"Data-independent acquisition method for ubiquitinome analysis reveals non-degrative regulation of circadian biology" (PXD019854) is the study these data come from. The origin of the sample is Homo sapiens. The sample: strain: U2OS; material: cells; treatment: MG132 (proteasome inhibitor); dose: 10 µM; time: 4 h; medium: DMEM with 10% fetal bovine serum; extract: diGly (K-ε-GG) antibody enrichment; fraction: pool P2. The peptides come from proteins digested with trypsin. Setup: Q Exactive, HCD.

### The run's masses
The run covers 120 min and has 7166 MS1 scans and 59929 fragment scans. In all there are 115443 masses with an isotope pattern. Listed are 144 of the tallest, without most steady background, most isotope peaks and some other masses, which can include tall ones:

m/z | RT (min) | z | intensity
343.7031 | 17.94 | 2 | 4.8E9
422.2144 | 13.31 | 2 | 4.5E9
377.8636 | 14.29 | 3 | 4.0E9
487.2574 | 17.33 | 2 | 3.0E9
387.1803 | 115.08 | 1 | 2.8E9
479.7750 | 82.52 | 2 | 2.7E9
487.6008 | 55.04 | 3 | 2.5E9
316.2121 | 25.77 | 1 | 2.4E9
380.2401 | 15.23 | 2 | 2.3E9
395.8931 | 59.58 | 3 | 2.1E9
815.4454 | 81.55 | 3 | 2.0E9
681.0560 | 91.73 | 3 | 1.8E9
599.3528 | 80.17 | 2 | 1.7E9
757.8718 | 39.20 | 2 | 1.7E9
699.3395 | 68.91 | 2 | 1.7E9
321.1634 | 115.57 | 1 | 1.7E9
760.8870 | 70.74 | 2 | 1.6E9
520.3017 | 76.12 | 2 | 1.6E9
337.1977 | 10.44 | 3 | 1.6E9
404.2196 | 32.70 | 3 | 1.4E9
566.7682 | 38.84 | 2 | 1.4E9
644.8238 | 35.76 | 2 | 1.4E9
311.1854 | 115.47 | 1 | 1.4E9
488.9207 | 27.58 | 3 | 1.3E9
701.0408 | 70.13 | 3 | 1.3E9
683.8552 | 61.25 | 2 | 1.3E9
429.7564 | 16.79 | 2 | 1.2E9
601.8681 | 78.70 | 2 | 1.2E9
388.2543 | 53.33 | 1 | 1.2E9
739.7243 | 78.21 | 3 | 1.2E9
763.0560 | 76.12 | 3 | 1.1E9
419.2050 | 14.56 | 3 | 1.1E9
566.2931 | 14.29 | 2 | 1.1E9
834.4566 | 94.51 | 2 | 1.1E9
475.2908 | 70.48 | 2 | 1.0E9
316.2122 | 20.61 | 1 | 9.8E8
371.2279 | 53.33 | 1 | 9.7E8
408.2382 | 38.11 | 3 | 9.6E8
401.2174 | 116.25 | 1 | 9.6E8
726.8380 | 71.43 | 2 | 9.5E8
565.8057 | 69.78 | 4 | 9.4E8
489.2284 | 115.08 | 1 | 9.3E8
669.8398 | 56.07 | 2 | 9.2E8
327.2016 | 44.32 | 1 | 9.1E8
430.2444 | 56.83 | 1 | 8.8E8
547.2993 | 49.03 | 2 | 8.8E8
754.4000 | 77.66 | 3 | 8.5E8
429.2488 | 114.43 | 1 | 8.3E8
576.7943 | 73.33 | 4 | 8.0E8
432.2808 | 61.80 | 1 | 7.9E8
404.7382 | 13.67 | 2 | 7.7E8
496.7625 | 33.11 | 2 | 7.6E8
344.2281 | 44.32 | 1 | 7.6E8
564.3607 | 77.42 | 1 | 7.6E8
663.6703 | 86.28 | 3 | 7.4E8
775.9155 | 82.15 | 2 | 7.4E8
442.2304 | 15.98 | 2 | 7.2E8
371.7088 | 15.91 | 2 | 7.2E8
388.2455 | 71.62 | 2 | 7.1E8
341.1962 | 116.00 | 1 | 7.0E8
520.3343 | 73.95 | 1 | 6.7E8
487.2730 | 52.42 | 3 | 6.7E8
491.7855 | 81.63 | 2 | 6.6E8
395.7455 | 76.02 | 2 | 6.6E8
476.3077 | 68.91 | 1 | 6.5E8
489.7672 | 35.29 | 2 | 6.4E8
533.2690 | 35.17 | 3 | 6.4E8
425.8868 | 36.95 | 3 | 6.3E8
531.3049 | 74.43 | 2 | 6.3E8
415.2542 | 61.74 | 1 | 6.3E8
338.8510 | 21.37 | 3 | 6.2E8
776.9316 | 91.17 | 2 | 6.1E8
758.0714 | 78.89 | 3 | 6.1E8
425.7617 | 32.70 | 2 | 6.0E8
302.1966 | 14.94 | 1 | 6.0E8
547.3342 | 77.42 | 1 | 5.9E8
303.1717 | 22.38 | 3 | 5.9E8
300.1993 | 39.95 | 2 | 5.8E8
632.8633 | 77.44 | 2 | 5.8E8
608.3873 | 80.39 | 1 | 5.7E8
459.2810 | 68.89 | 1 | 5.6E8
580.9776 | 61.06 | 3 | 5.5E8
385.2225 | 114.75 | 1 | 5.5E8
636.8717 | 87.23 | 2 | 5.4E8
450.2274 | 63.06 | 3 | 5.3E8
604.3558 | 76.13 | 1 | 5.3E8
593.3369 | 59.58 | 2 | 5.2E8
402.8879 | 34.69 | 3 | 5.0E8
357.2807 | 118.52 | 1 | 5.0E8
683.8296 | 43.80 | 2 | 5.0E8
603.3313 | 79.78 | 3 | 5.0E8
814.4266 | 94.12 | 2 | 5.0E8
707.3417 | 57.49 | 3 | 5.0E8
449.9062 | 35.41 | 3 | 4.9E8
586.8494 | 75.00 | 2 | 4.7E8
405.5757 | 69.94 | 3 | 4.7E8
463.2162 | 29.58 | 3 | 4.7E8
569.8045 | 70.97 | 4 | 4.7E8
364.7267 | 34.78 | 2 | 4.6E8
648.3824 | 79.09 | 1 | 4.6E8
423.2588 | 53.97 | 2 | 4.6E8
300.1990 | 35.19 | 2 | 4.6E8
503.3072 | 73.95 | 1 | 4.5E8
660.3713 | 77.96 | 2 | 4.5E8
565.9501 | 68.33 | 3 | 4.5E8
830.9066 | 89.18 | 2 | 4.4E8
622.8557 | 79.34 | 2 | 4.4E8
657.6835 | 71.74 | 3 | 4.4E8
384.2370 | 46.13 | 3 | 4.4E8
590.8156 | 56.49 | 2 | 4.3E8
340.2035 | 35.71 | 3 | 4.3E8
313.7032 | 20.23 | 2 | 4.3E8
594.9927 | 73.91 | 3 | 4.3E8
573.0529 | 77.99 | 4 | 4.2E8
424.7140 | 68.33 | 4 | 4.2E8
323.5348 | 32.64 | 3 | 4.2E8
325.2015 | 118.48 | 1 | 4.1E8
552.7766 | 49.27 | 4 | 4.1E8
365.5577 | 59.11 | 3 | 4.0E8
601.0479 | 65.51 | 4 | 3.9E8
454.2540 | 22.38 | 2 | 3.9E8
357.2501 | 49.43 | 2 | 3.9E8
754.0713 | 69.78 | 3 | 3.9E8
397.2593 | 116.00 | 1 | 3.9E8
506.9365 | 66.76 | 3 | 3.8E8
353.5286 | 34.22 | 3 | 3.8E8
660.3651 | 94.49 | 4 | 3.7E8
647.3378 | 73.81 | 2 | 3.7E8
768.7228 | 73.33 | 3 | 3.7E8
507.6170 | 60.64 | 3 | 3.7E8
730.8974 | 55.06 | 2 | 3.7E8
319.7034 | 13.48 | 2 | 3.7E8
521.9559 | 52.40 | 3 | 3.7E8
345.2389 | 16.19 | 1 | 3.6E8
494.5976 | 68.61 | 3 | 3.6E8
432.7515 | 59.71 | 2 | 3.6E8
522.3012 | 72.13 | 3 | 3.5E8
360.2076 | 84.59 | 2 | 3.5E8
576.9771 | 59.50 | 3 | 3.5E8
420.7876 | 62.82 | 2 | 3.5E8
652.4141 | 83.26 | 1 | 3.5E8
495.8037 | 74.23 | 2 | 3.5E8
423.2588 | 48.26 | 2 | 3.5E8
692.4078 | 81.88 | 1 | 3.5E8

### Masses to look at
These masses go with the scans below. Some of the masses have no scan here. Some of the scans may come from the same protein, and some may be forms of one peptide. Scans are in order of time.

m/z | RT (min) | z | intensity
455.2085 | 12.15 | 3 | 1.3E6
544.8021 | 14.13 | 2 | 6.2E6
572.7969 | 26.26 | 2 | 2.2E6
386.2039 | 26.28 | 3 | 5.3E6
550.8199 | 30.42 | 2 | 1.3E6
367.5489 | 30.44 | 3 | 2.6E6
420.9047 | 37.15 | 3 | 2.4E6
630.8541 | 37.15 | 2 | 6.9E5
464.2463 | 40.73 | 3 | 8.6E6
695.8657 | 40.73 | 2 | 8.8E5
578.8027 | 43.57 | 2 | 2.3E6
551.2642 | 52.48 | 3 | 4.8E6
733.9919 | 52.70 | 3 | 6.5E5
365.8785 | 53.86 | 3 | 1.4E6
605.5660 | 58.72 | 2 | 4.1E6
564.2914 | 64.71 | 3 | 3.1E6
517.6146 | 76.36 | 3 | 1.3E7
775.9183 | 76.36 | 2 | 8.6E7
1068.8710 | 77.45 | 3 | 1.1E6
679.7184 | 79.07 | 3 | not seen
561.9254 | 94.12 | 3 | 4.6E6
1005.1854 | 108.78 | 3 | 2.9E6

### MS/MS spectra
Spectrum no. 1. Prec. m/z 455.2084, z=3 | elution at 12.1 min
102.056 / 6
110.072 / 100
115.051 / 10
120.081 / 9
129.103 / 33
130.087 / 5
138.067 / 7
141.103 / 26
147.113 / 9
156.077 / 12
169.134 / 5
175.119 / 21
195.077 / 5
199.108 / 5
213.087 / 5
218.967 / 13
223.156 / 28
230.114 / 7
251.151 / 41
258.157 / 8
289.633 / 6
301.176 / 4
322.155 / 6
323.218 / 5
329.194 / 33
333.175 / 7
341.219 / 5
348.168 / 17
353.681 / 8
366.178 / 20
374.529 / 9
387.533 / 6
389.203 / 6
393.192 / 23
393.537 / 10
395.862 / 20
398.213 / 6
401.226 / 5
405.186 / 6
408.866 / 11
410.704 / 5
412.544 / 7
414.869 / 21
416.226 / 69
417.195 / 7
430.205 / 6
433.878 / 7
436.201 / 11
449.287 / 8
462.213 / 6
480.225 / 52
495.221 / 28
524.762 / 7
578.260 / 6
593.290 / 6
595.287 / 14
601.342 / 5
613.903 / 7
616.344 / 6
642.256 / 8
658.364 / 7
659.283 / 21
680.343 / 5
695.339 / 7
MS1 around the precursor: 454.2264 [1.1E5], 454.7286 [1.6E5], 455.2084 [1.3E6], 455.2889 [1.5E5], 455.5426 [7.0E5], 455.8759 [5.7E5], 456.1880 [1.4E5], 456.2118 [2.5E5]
Interpretation: HLDEM(+15.99)K(+114.04)SAM(+15.99)R (firm)
Annotation: immonium E at 102.056, immonium H at 110.072, y1 at 175.119, a2 at 223.156, b2 at 251.151, y2-CH4SO at 258.157, y2 at 322.155, y3-CH4SO at 329.194, b3-H2O at 348.168, b3 at 366.178, y3 at 393.192, y4-CH4SO at 416.226, parent-CH4SO³⁺ at 433.878, y4-H2O at 462.213, y4 at 480.225, b4 at 495.221, b5-CH4SO at 578.260, b5 at 642.256, y5-CH4SO at 658.364

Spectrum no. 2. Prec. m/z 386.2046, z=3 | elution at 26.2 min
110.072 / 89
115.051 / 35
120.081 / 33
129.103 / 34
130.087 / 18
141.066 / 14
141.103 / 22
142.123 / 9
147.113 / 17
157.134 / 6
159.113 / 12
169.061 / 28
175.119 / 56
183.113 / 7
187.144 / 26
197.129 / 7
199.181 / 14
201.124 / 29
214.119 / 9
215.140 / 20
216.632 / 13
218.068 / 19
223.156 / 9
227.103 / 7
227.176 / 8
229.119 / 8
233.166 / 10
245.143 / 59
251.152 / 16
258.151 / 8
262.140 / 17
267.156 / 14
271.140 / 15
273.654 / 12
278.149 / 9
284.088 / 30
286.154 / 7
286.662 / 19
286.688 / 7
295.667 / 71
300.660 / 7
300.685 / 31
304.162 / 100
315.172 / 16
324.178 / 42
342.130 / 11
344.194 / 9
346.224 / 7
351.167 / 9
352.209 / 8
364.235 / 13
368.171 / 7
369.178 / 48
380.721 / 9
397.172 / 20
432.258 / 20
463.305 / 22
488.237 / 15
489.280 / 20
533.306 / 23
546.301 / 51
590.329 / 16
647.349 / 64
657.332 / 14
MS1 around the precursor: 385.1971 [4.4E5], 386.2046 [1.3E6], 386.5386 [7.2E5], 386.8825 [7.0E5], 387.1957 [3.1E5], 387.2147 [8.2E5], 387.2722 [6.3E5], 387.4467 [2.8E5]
Interpretation: QMHLTKNER (speculative)
Annotation: immonium H at 110.072, y1 at 175.119, y4²⁺ at 273.654, y2-H2O at 286.154, y2 at 304.162, y5-H2O²⁺ at 315.172, y5²⁺ at 324.178, int TKN at 344.194, y6²⁺ at 380.721, y4 at 546.301, y5 at 647.349

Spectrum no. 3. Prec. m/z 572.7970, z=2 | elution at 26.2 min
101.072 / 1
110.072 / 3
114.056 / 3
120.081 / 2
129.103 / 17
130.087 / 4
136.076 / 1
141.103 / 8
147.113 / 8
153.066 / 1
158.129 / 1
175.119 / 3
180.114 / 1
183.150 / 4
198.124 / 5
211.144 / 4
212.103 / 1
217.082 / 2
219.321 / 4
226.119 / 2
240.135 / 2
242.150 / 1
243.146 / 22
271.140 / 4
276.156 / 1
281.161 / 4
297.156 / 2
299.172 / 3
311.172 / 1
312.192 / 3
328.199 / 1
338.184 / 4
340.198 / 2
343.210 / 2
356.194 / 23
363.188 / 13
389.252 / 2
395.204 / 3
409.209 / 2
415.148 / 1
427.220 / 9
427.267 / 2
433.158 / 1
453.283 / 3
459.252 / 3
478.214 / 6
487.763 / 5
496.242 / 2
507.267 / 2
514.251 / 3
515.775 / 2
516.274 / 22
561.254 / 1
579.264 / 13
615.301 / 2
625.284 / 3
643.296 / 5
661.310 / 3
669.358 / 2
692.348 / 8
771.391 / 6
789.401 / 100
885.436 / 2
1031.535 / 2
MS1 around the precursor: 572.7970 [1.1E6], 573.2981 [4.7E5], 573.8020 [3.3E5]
Interpretation: (+42.01)-AK(+114.04)PLTDSEK (firm)
Annotation: b1 at 114.056, y1-H2O at 129.103, y1-NH3 at 130.087, y1 at 147.113, int PL-CO at 183.150, int PL at 211.144, int TD at 217.082, y2 at 276.156, int PLT at 312.192, a2 at 328.199, b2-H2O at 338.184, int K(+114.04)P at 340.198, b2 at 356.194, y3 at 363.188, y7²⁺ at 395.204, int PLTD at 427.220, int TDSE at 433.158, int K(+114.04)PL at 453.283, y4 at 478.214, y8-H2O²⁺ at 507.267, int PLTDS at 514.251, y8²⁺ at 516.274, y5-H2O at 561.254, y5 at 579.264, int PLTDSE at 643.296, y6 at 692.348, y7-H2O at 771.391, y7 at 789.401, y8 at 1031.535

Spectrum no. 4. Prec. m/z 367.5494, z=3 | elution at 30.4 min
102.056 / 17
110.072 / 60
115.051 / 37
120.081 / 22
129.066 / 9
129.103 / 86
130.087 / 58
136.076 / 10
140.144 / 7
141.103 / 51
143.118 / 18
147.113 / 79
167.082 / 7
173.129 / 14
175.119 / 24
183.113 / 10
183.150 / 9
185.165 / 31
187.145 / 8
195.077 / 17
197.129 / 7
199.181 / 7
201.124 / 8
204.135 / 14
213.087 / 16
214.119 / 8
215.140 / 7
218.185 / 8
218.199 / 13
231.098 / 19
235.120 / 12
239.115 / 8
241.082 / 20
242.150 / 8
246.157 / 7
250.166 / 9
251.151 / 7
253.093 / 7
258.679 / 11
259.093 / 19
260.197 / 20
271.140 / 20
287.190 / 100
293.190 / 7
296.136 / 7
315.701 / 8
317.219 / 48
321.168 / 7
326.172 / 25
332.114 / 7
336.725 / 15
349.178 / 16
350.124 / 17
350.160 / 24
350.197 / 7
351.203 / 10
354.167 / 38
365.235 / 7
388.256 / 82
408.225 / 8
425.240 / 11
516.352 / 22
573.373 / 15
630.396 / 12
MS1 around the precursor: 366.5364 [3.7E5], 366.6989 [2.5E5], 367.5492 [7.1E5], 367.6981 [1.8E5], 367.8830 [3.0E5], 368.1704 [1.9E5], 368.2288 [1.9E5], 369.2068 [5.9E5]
Interpretation: EEIVK(+114.04)AGLK (firm)
Annotation: a1 at 102.056, y1-H2O at 129.103, y1-NH3 at 130.087, y1 at 147.113, a2 at 231.098, b2-H2O at 241.082, int AGL at 242.150, b2 at 259.093, y2 at 260.197, y5²⁺ at 315.701, y3 at 317.219, b3-H2O at 354.167, y6²⁺ at 365.235, y4 at 388.256, y5 at 630.396

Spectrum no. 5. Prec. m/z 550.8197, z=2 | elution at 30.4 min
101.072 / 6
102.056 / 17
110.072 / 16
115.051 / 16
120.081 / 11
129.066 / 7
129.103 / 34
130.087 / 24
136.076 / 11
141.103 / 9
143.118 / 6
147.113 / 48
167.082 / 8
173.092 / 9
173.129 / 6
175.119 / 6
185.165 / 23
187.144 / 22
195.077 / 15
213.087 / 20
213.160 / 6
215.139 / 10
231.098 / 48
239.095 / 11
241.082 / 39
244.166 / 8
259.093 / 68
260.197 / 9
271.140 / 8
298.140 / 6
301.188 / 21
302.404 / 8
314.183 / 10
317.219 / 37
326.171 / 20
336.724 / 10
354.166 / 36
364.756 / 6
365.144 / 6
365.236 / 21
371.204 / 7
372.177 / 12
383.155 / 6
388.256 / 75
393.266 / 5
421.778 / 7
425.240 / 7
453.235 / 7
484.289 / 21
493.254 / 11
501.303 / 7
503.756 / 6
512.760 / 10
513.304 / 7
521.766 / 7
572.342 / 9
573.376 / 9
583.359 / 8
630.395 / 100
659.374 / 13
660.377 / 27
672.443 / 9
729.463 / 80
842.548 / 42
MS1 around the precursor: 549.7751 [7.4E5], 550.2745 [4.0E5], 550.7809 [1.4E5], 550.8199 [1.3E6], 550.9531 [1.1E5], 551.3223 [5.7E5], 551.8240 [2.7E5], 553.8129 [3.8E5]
The same neutral mass as scan 4, in a different charge state and at about the same time. Recurring here: scan 4's b2, y1, y2, y3, y4, y5 and y6²⁺.
Interpretation: EEIVK(+114.04)AGLK (firm)
Annotation: int AG-CO at 101.072, a1 at 102.056, int AG at 129.066, y1-H2O at 129.103, y1-NH3 at 130.087, y1 at 147.113, int IV-CO at 185.165, int IV at 213.160, a2 at 231.098, b2-H2O at 241.082, b2 at 259.093, y2 at 260.197, int K(+114.04)A at 314.183, y3 at 317.219, b3-H2O at 354.166, y6²⁺ at 365.236, int K(+114.04)AG at 371.204, b3 at 372.177, y4 at 388.256, y7²⁺ at 421.778, b4-H2O at 453.235, int K(+114.04)AGL at 484.289, y5 at 630.395, y6 at 729.463, y7 at 842.548

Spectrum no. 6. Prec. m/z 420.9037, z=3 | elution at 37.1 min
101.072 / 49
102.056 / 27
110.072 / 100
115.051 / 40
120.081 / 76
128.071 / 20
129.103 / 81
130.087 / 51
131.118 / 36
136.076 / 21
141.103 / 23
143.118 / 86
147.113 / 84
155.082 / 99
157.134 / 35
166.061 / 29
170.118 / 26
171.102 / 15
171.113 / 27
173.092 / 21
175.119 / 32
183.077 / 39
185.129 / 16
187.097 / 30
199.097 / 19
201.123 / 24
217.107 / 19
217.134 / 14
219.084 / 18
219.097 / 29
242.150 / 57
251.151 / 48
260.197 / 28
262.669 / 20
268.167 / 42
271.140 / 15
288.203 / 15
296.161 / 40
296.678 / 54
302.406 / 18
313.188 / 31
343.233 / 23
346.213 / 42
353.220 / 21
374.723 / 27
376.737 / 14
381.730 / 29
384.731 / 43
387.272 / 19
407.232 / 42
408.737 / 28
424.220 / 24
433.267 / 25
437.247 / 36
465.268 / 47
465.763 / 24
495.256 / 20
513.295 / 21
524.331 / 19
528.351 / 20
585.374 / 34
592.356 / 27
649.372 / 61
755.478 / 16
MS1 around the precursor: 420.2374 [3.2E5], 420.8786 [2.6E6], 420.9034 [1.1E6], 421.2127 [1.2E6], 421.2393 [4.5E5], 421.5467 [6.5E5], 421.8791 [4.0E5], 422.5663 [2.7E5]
Interpretation: EALQAVK(+114.04)M(+15.99)IK (firm)
Annotation: immonium Q at 101.072, a1 at 102.056, y1-H2O at 129.103, y1-NH3 at 130.087, y1 at 147.113, a2 at 173.092, b2-H2O at 183.077, y2 at 260.197, b3-H2O at 296.161, int ALQ at 313.188, y3-CH4SO at 343.233, y5²⁺ at 374.723, y3 at 407.232, b4-H2O at 424.220, y7-NH3²⁺ at 465.763, b5-H2O at 495.256, y4-CH4SO at 585.374, y4 at 649.372, y6-CH4SO at 755.478

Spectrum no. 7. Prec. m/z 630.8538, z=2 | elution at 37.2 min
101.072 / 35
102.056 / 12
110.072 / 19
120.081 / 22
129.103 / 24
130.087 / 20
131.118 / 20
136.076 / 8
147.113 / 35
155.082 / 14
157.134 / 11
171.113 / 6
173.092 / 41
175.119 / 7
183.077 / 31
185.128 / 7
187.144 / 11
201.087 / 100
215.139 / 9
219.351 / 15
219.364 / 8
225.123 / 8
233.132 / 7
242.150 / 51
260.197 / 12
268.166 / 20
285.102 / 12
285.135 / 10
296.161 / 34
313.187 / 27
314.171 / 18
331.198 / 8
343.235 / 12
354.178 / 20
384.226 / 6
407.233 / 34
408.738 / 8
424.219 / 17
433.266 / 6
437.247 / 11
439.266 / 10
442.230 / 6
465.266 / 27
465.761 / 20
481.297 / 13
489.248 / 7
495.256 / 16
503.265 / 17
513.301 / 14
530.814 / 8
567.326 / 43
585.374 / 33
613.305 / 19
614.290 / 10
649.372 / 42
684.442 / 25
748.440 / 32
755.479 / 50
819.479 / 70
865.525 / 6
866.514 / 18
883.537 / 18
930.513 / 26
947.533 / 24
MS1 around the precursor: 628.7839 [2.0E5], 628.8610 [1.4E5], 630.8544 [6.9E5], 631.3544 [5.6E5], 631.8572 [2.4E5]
Same neutral mass as scan 6, in a different charge state and at about the same time. Recurring here: that scan's y1, y2, y3 and y4.
Interpretation: EALQAVK(+114.04)M(+15.99)IK (firm)
Annotation: immonium Q at 101.072, a1 at 102.056, y1-H2O at 129.103, y1-NH3 at 130.087, y1 at 147.113, int AL-CO at 157.134, int AV at 171.113, a2 at 173.092, b2-H2O at 183.077, int AL at 185.128, b2 at 201.087, int LQ at 242.150, y2 at 260.197, b3-H2O at 296.161, int ALQ at 313.187, b3 at 314.171, y3-CH4SO at 343.235, int ALQA at 384.226, y3 at 407.233, b4-H2O at 424.219, b4 at 442.230, y7-NH3²⁺ at 465.761, int VK(+114.04)M(+15.99) at 489.248, b5-H2O at 495.256, int K(+114.04)M(+15.99)I at 503.265, y8²⁺ at 530.814, y4-CH4SO at 585.374, y4 at 649.372, y5-CH4SO at 684.442, y5 at 748.440, y6-CH4SO at 755.479, y6 at 819.479, y7-CH4SO at 883.537, y7-NH3 at 930.513, y7 at 947.533

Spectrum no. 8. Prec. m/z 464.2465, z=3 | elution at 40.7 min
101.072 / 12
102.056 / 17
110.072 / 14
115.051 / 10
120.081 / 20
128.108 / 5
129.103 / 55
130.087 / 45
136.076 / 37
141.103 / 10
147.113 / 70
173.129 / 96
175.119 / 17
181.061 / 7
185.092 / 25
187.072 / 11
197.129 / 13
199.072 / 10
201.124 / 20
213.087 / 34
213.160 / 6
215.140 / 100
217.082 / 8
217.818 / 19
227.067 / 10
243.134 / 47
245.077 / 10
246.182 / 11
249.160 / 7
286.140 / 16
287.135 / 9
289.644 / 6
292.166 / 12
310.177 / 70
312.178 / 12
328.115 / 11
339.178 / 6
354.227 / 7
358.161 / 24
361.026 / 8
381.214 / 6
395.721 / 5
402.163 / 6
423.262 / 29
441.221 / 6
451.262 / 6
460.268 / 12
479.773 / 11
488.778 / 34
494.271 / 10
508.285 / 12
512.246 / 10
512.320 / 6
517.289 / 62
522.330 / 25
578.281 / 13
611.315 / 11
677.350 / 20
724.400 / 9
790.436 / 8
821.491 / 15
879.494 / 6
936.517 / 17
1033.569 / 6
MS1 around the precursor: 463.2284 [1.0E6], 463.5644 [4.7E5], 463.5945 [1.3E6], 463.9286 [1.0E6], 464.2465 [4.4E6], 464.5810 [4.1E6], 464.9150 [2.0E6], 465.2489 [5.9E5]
Interpretation: LEDPDGK(+114.04)VLYK (firm)
Annotation: immonium E at 102.056, y1-H2O at 129.103, y1-NH3 at 130.087, immonium Y at 136.076, y1 at 147.113, int DP-CO at 185.092, int DP at 213.087, int VL at 213.160, a2 at 215.140, int ED-CO at 217.082, int ED-H2O at 227.067, b2 at 243.134, int ED at 245.077, y2-H2O at 292.166, y2 at 310.177, int DPD at 328.115, b3 at 358.161, y3 at 423.262, y8-H2O²⁺ at 508.285, int PDGK(+114.04) at 512.246, int GK(+114.04)VL at 512.320, y8²⁺ at 517.289, y4 at 522.330, int PDGK(+114.04)V at 611.315, int PDGK(+114.04)VL at 724.400, y6 at 821.491, y7 at 936.517, y8 at 1033.569
Likely co-fragmented peptide: TVEGVLIVHEHR (3+), giving y1 at 175.119, b2 at 201.124, y2 at 312.178, y3 at 441.221, y4 at 578.281, y5 at 677.350, y6 at 790.436

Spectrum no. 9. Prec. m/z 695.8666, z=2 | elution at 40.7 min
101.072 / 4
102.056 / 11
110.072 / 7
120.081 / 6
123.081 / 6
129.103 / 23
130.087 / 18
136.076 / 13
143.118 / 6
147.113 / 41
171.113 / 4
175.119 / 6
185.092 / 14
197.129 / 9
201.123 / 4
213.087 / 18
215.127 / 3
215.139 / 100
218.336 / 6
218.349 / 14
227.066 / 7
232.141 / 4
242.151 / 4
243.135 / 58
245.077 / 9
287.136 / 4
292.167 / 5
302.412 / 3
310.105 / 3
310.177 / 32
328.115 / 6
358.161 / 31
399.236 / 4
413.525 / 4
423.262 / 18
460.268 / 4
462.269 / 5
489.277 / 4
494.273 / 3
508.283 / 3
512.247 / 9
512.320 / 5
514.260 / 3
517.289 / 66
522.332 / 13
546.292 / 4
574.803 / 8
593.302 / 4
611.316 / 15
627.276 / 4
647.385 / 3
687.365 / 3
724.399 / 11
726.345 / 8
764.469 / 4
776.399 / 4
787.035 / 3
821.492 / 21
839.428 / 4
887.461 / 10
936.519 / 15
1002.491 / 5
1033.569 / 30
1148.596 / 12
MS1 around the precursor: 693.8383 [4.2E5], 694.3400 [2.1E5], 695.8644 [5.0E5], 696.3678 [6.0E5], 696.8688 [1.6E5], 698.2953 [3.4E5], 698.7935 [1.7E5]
The same neutral mass as scan 8, in a different charge state and at about the same time. The peaks in common include scan 8's y1, y2, y3, y4, y6, y7, y8 and y8²⁺.
Interpretation: LEDPDGK(+114.04)VLYK (firm)
Annotation: immonium E at 102.056, y1-H2O at 129.103, y1-NH3 at 130.087, immonium Y at 136.076, y1 at 147.113, int DP-CO at 185.092, int DP at 213.087, a2 at 215.139, int ED-H2O at 227.066, b2 at 243.135, int ED at 245.077, y2-H2O at 292.167, y2 at 310.177, int DPD at 328.115, b3 at 358.161, int GK(+114.04)V at 399.236, y3 at 423.262, y8-H2O²⁺ at 508.283, int PDGK(+114.04) at 512.247, int GK(+114.04)VL at 512.320, int DGK(+114.04)V at 514.260, y8²⁺ at 517.289, y4 at 522.332, y9²⁺ at 574.803, int PDGK(+114.04)V at 611.316, int PDGK(+114.04)VL at 724.399, y5 at 764.469, y6 at 821.492, y7 at 936.519, y8 at 1033.569, y9 at 1148.596

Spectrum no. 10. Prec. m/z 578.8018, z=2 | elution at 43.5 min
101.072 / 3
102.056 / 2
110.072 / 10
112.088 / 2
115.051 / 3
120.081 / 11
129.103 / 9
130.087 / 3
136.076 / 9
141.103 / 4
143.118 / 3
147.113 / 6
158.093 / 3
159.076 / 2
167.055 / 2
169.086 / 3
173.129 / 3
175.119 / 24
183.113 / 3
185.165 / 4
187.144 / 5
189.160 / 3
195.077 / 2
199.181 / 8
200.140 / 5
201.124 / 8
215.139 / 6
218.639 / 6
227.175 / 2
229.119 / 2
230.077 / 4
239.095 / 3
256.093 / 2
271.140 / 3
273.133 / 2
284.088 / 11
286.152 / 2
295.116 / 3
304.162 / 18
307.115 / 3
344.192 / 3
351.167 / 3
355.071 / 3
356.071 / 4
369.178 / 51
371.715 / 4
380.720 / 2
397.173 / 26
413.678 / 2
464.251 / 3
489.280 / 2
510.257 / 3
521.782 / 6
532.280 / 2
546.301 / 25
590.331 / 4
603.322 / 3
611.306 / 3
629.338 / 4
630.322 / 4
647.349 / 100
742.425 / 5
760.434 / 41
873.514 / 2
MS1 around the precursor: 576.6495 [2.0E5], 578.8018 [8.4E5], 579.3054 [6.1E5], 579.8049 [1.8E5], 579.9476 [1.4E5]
Interpretation: QMHLTKNER (fair)
Annotation: a1 at 101.072, immonium E at 102.056, immonium H at 110.072, immonium R-NH3 at 112.088, y1-NH3 at 158.093, y1 at 175.119, int LT-CO at 187.144, int LT at 215.139, y2-H2O at 286.152, y2 at 304.162, int TKN at 344.192, y6-H2O²⁺ at 371.715, y6²⁺ at 380.720, y4 at 546.301, y5-H2O at 629.338, y5-NH3 at 630.322, y5 at 647.349, y6-H2O at 742.425, y6 at 760.434

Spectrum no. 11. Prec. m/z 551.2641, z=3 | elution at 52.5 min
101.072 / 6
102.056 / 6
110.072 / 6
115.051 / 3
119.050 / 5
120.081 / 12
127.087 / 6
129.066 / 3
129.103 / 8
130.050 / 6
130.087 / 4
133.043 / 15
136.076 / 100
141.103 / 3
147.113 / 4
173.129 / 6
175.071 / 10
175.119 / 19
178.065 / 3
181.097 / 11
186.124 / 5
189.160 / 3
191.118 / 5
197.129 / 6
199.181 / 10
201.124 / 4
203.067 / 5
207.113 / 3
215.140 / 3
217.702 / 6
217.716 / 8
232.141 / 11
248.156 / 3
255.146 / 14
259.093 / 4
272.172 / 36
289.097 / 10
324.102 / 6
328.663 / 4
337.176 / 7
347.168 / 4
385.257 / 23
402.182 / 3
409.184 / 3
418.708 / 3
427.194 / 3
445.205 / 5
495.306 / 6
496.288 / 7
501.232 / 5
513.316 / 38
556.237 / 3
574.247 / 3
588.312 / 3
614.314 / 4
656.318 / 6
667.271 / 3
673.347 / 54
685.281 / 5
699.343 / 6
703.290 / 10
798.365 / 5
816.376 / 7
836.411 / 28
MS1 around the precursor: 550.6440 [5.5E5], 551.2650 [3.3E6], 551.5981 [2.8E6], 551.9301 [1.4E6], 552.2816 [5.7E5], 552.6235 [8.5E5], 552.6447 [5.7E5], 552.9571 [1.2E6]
Interpretation: DSK(+114.04)EEIYC(+57.02)QLPR (firm)
Annotation: immonium Q at 101.072, immonium E at 102.056, immonium C(cam) at 133.043, immonium Y at 136.076, a2 at 175.071, y1 at 175.119, b2 at 203.067, y2-NH3 at 255.146, int EE at 259.093, y2 at 272.172, int C(+57.02)Q at 289.097, int YC(+57.02) at 324.102, y5-NH3²⁺ at 328.663, y5²⁺ at 337.176, y3 at 385.257, int C(+57.02)QL at 402.182, y6²⁺ at 418.708, b3-H2O at 427.194, b3 at 445.205, y4-H2O at 495.306, y4-NH3 at 496.288, int K(+114.04)EE at 501.232, y4 at 513.316, b4-H2O at 556.237, b4 at 574.247, int K(+114.04)EEI at 614.314, y5-NH3 at 656.318, y5 at 673.347, b5-H2O at 685.281, b5 at 703.290, b6-H2O at 798.365, b6 at 816.376, y6 at 836.411

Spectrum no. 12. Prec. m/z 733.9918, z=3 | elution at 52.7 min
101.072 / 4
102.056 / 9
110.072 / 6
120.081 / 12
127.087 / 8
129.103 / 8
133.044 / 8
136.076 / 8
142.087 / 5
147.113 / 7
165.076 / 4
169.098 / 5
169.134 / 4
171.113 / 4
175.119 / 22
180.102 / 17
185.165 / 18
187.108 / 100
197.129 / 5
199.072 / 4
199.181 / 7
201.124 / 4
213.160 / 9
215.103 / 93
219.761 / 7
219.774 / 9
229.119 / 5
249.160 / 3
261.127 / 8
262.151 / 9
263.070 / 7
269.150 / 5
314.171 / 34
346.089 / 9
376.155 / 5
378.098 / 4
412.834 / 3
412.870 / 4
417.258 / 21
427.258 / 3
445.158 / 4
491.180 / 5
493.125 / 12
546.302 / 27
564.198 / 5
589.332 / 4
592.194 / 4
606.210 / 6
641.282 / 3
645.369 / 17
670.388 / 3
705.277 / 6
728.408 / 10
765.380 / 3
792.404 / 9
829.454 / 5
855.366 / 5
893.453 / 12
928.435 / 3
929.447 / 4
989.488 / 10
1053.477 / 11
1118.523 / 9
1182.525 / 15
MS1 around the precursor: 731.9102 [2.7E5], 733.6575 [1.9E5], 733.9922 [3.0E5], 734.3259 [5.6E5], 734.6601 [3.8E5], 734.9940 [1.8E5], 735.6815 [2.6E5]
Interpretation: DVVLM(+15.99)DDDVEC(+57.02)TM(+15.99)VEK(+114.04)R (firm)
Annotation: immonium E at 102.056, immonium C(cam) at 133.044, y1 at 175.119, int VL-CO at 185.165, a2 at 187.108, int VE-CO at 201.124, int VL at 213.160, b2 at 215.103, int VE at 229.119, int LM(+15.99) at 261.127, int M(+15.99)D at 263.070, b3 at 314.171, int DDD at 346.089, int LM(+15.99)D at 376.155, int M(+15.99)DD at 378.098, y2 at 417.258, b4 at 427.258, int DDDV at 445.158, int LM(+15.99)DD at 491.180, int M(+15.99)DDD at 493.125, y3 at 546.302, y4 at 645.369, y5-CH4SO at 728.408, y5 at 792.404, y6-CH4SO at 829.454, y6 at 893.453, y7-CH4SO at 989.488, y7 at 1053.477, y8-CH4SO at 1118.523, y8 at 1182.525

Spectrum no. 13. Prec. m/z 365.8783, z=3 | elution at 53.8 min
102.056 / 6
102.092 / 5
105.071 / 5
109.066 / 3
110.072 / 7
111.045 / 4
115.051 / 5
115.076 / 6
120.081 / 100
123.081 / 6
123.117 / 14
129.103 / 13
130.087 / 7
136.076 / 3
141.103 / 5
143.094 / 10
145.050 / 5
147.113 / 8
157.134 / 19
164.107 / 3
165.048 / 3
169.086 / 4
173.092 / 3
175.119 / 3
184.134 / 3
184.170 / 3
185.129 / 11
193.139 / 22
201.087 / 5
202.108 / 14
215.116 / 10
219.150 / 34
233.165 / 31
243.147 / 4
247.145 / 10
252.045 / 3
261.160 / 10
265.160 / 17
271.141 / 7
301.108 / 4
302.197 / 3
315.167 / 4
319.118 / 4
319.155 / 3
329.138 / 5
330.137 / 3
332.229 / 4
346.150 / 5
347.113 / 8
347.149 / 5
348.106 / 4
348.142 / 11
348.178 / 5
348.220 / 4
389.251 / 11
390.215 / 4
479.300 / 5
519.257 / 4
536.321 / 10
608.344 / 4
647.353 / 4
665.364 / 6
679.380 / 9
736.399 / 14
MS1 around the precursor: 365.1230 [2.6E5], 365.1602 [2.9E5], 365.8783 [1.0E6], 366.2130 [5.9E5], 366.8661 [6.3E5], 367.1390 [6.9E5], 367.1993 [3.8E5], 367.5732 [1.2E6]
Interpretation: VFLAEFK(+114.04)K (good)
Annotation: immonium E at 102.056, immonium F at 120.081, y1-H2O at 129.103, y1-NH3 at 130.087, y1 at 147.113, a2 at 219.150, b2 at 247.145, y2 at 389.251, int EFK(+114.04) at 519.257, y3 at 536.321, y4-H2O at 647.353, y4 at 665.364, y5 at 736.399

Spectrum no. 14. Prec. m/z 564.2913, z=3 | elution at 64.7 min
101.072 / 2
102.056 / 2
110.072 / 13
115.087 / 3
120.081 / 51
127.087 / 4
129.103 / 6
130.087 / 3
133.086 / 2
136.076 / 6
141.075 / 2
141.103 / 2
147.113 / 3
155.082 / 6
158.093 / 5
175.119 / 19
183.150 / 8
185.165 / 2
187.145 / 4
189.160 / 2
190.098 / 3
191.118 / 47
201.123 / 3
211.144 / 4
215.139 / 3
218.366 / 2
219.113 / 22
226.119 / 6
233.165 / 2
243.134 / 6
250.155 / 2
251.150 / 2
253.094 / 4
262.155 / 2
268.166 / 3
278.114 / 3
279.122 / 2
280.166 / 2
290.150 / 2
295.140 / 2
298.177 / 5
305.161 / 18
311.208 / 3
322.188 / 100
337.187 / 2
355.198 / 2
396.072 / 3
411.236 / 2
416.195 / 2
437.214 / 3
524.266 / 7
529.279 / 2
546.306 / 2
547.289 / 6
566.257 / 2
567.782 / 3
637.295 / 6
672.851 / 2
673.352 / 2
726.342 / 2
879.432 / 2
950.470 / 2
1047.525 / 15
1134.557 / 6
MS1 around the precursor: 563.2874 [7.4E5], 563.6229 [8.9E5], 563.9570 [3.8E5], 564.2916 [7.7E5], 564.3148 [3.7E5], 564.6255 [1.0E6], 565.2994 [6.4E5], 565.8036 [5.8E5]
Interpretation: AFAGPLSPAK(+114.04)AEDFR (firm)
Annotation: immonium E at 102.056, immonium F at 120.081, int GP-CO at 127.087, int GP at 155.082, y1-NH3 at 158.093, y1 at 175.119, int PL-CO at 183.150, a2 at 191.118, int LS at 201.123, int PL at 211.144, b2 at 219.113, int AGP at 226.119, a3 at 262.155, int GPL at 268.166, int PLS-H2O at 280.166, b3 at 290.150, int PLS at 298.177, y2-NH3 at 305.161, y2 at 322.188, int GPLS at 355.198, int PAK(+114.04) at 411.236, y3 at 437.214, y8²⁺ at 524.266, y4 at 566.257, y9²⁺ at 567.782, y5 at 637.295, y11²⁺ at 672.851, y11²⁺ isotope at 673.352, int PAK(+114.04)AED at 726.342, y6 at 879.432, y7 at 950.470, y8 at 1047.525, y9 at 1134.557

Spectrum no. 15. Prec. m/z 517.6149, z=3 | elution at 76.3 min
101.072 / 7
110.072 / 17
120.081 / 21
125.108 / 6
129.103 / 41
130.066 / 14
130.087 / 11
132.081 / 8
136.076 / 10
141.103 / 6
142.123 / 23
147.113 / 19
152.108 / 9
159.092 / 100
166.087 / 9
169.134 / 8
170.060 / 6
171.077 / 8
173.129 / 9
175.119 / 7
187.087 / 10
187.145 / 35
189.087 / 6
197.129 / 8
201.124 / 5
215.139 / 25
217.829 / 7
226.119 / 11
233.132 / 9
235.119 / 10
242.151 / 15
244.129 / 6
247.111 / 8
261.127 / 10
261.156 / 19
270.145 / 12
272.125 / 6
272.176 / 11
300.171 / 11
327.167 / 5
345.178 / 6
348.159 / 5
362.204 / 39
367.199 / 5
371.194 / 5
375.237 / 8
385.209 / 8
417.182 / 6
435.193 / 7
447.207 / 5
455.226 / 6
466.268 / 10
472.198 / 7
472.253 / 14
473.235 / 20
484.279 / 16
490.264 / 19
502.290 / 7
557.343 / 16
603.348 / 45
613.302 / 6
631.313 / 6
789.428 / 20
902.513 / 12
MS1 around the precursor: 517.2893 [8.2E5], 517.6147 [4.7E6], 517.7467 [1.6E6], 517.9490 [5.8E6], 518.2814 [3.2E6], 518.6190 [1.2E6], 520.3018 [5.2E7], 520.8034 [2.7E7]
Interpretation: LTSTVM(+15.99)LWLQTNK (firm)
Annotation: immonium Q at 101.072, y1-H2O at 129.103, y1-NH3 at 130.087, y1 at 147.113, immonium W at 159.092, int TS-H2O at 171.077, int TV-CO at 173.129, a2 at 187.145, int TS at 189.087, b2-H2O at 197.129, int TV at 201.124, b2 at 215.139, int M(+15.99)L-CO at 233.132, int LQ at 242.151, y2-NH3 at 244.129, int VM(+15.99) at 247.111, int M(+15.99)L at 261.127, y2 at 261.156, int LW-CO at 272.176, int LW at 300.171, y3-NH3 at 345.178, int TVM(+15.99) at 348.159, y3 at 362.204, b4-H2O at 385.209, int STVM(+15.99) at 435.193, int M(+15.99)LW at 447.207, y4-H2O at 472.253, y4-NH3 at 473.235, b5-H2O at 484.279, y4 at 490.264, b5 at 502.290, y5 at 603.348, b6-H2O at 631.313, y6 at 789.428, y7 at 902.513

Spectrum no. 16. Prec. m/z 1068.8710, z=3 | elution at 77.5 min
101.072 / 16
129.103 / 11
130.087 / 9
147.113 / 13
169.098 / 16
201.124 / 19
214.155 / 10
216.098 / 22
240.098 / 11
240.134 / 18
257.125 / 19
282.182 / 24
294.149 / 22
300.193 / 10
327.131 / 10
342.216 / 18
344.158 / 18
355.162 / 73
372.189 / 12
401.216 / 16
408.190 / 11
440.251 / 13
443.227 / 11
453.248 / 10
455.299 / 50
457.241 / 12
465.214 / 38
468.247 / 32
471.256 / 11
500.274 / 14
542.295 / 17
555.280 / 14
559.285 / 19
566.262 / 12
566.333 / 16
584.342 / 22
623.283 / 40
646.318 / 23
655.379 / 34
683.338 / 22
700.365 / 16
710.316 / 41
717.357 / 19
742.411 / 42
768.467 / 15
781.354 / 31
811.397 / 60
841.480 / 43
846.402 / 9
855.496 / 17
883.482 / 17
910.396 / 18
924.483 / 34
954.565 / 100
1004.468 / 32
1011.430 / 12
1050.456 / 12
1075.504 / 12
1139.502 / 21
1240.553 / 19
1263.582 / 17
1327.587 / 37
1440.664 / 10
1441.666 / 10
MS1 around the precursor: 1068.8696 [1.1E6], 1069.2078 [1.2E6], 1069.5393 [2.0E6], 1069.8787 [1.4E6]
Interpretation: VSLAEK(+114.04)VIPAADLSQQISTAGTEASGTGNM(+15.99)K (firm)
Annotation: immonium Q at 101.072, y1-H2O at 129.103, y1-NH3 at 130.087, y1 at 147.113, b2-H2O at 169.098, int SL at 201.124, int SQ at 216.098, int PAA at 240.134, int QQ at 257.125, b3-H2O at 282.182, y2 at 294.149, b3 at 300.193, int K(+114.04)V at 342.216, int SQQ at 344.158, int PAAD at 355.162, int EK(+114.04) at 372.189, y4-CH4SO at 401.216, y3 at 408.190, int AEK(+114.04) at 443.227, int EK(+114.04)V-H2O at 453.248, int K(+114.04)VI at 455.299, int LSQQ at 457.241, y4 at 465.214, int PAADL at 468.247, int EK(+114.04)V at 471.256, b5 at 500.274, int AEK(+114.04)V at 542.295, int PAADLS at 555.280, y6-CH4SO at 559.285, y5 at 566.262, int EK(+114.04)VI at 584.342, y6 at 623.283, y7-CH4SO at 646.318, y7 at 710.316, y8-CH4SO at 717.357, b6 at 742.411, y8 at 781.354, b7 at 841.480, y9-CH4SO at 846.402, y9 at 910.396, b8 at 954.565, y11-CH4SO at 1004.468, y11-H2O at 1050.456, y12-CH4SO at 1075.504, y12 at 1139.502, y13 at 1240.553, y14-CH4SO at 1263.582, y14 at 1327.587, y15 at 1440.664, y15 isotope at 1441.666

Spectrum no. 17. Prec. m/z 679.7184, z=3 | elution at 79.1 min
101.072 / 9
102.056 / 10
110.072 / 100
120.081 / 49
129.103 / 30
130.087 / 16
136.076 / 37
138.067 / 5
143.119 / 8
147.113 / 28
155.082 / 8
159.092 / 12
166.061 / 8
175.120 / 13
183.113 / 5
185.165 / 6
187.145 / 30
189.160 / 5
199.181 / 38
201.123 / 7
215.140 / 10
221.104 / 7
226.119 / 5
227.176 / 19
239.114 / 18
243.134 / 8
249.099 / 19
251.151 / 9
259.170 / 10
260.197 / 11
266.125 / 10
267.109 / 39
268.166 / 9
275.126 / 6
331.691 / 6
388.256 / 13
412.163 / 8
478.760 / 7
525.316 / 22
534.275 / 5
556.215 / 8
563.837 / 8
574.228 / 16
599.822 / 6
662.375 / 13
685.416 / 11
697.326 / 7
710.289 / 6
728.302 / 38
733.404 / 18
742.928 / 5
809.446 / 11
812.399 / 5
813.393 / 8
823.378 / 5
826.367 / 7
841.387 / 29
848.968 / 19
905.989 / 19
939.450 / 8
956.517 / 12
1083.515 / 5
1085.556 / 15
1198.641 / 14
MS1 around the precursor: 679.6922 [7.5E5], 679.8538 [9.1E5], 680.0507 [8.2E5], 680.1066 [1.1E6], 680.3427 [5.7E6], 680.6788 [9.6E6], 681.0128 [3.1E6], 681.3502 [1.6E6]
Relative to scan 4, the neutral mass is about 936.51 Da heavier. Shared peaks include that scan's y1, y2 and y4.
Interpretation: LLNPDDLREEIVK(+114.04)AGLK (good)
Annotation: immonium E at 102.056, y1-H2O at 129.103, y1-NH3 at 130.087, y1 at 147.113, a2 at 199.181, b2 at 227.176, y2 at 260.197, y4 at 388.256, y11²⁺ at 685.416, y12²⁺ at 742.928, y14²⁺ at 848.968, y15²⁺ at 905.989
Likely co-fragmented peptide: HEYGSPGILEFFHHQLK (3+), giving b2 at 267.109, y4 at 525.316, b5 at 574.228, y5 at 662.375, b7 at 728.302, y6 at 809.446, b8 at 841.387, y7 at 956.517, b10 at 1083.515, y8 at 1085.556, y9 at 1198.641

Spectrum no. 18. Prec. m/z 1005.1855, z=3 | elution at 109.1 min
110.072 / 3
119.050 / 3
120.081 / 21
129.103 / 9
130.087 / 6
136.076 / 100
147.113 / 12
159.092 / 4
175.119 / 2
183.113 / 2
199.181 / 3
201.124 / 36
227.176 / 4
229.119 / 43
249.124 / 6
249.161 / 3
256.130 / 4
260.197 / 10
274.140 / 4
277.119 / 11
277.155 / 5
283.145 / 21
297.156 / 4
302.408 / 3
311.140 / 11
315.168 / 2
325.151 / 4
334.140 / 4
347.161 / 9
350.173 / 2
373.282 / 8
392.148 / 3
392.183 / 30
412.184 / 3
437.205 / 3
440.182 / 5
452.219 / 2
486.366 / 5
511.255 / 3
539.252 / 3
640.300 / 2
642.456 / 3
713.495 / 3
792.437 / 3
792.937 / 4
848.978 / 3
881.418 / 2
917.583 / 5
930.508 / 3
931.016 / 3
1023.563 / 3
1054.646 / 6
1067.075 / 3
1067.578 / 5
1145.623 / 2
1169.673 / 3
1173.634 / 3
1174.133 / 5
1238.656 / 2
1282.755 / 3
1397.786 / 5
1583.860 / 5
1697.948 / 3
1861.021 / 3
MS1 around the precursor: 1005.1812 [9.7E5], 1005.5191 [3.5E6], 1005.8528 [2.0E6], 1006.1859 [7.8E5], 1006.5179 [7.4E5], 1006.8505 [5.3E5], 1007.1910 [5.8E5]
Interpretation: DLYFEGGVSSVYLWDLDHGFAGVILIK (firm)
Annotation: immonium H at 110.072, immonium F at 120.081, y1-H2O at 129.103, y1-NH3 at 130.087, immonium Y at 136.076, y1 at 147.113, immonium W at 159.092, int IL-CO at 199.181, a2 at 201.124, int IL at 227.176, b2 at 229.119, int FE-CO at 249.124, int LY-CO at 249.161, int VSS-H2O at 256.130, y2 at 260.197, int VSS at 274.140, int FE at 277.119, int LY at 277.155, int YF-CO at 283.145, int YF at 311.140, int FEG at 334.140, int SVY at 350.173, y3 at 373.282, b3 at 392.183, int SSVY at 437.205, int YFE at 440.182, y4 at 486.366, a4 at 511.255, b4 at 539.252, y6 at 642.456, y7 at 713.495, y14²⁺ at 792.437, y14²⁺ isotope at 792.937, y15²⁺ at 848.978, y9 at 917.583, y16²⁺ at 930.508, y16²⁺ isotope at 931.016, y18²⁺ at 1023.563, y10 at 1054.646, y19²⁺ at 1067.075, y19²⁺ isotope at 1067.578, y11 at 1169.673, y22²⁺ at 1173.634, y22²⁺ isotope at 1174.133, y12 at 1282.755, y13 at 1397.786, y14 at 1583.860

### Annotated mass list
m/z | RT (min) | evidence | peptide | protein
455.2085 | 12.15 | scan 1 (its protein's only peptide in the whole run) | HLDEM(+15.99)K(+114.04)SAM(+15.99)R | CEP164 (rests on one peptide)
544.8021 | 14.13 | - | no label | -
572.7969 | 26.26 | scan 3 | (+42.01)-AK(+114.04)PLTDSEK | PYGB
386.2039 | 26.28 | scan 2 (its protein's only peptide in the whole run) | QMHLTKNER (only a guess) | SLC12A5, if the peptide is right (rests on one peptide)
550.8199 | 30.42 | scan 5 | EEIVK(+114.04)AGLK | ANKLE2
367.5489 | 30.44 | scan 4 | EEIVK(+114.04)AGLK | ANKLE2
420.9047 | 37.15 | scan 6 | EALQAVK(+114.04)M(+15.99)IK | ANKLE2
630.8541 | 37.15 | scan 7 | EALQAVK(+114.04)M(+15.99)IK | ANKLE2
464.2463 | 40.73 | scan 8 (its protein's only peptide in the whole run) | LEDPDGK(+114.04)VLYK | TMED7 (or a close relative) (rests on one peptide)
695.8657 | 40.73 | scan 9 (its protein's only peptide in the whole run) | LEDPDGK(+114.04)VLYK | TMED7 (or a close relative) (rests on one peptide)
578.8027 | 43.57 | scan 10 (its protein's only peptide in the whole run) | QMHLTKNER (uncertain) | SLC12A5, if the peptide is right (rests on one peptide)
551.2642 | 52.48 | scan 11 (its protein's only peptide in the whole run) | DSK(+114.04)EEIYC(+57.02)QLPR | CGRRF1 (rests on one peptide)
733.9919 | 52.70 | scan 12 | DVVLM(+15.99)DDDVEC(+57.02)TM(+15.99)VEK(+114.04)R | PRKCQ
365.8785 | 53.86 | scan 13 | VFLAEFK(+114.04)K | PRKCQ
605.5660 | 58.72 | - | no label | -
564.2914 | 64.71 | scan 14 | AFAGPLSPAK(+114.04)AEDFR | ANKLE2
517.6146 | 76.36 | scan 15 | LTSTVM(+15.99)LWLQTNK | CAPZB
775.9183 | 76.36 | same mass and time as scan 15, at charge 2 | LTSTVM(+15.99)LWLQTNK | CAPZB
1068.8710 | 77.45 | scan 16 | VSLAEK(+114.04)VIPAADLSQQISTAGTEASGTGNM(+15.99)K | PYGB
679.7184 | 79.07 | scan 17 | LLNPDDLREEIVK(+114.04)AGLK | ANKLE2
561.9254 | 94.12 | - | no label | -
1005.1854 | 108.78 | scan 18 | DLYFEGGVSSVYLWDLDHGFAGVILIK | CAPZB

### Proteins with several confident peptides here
- Scans 3 and 16: 2 peptides of Glycogen phosphorylase, brain form (PYGB, P11216). These scans cover residues 2-10 and 651-681 of its 843 residues.
- Scans 4, 5, 6, 7, 14 and 17: 4 peptides of Ankyrin repeat and LEM domain-containing protein 2 (ANKLE2, Q86XL3). These scans cover residues 74-90, 224-233 and 522-536 of its 938 residues.
- Scans 12 and 13: 2 peptides of Protein kinase C theta type (PRKCQ, Q04759). These scans cover residues 394-401 and 414-430 of its 706 residues.
- Scans 15 and 18: 2 peptides of F-actin-capping protein subunit beta (CAPZB, P47756). These scans cover residues 109-135 and 169-181 of its 272 residues.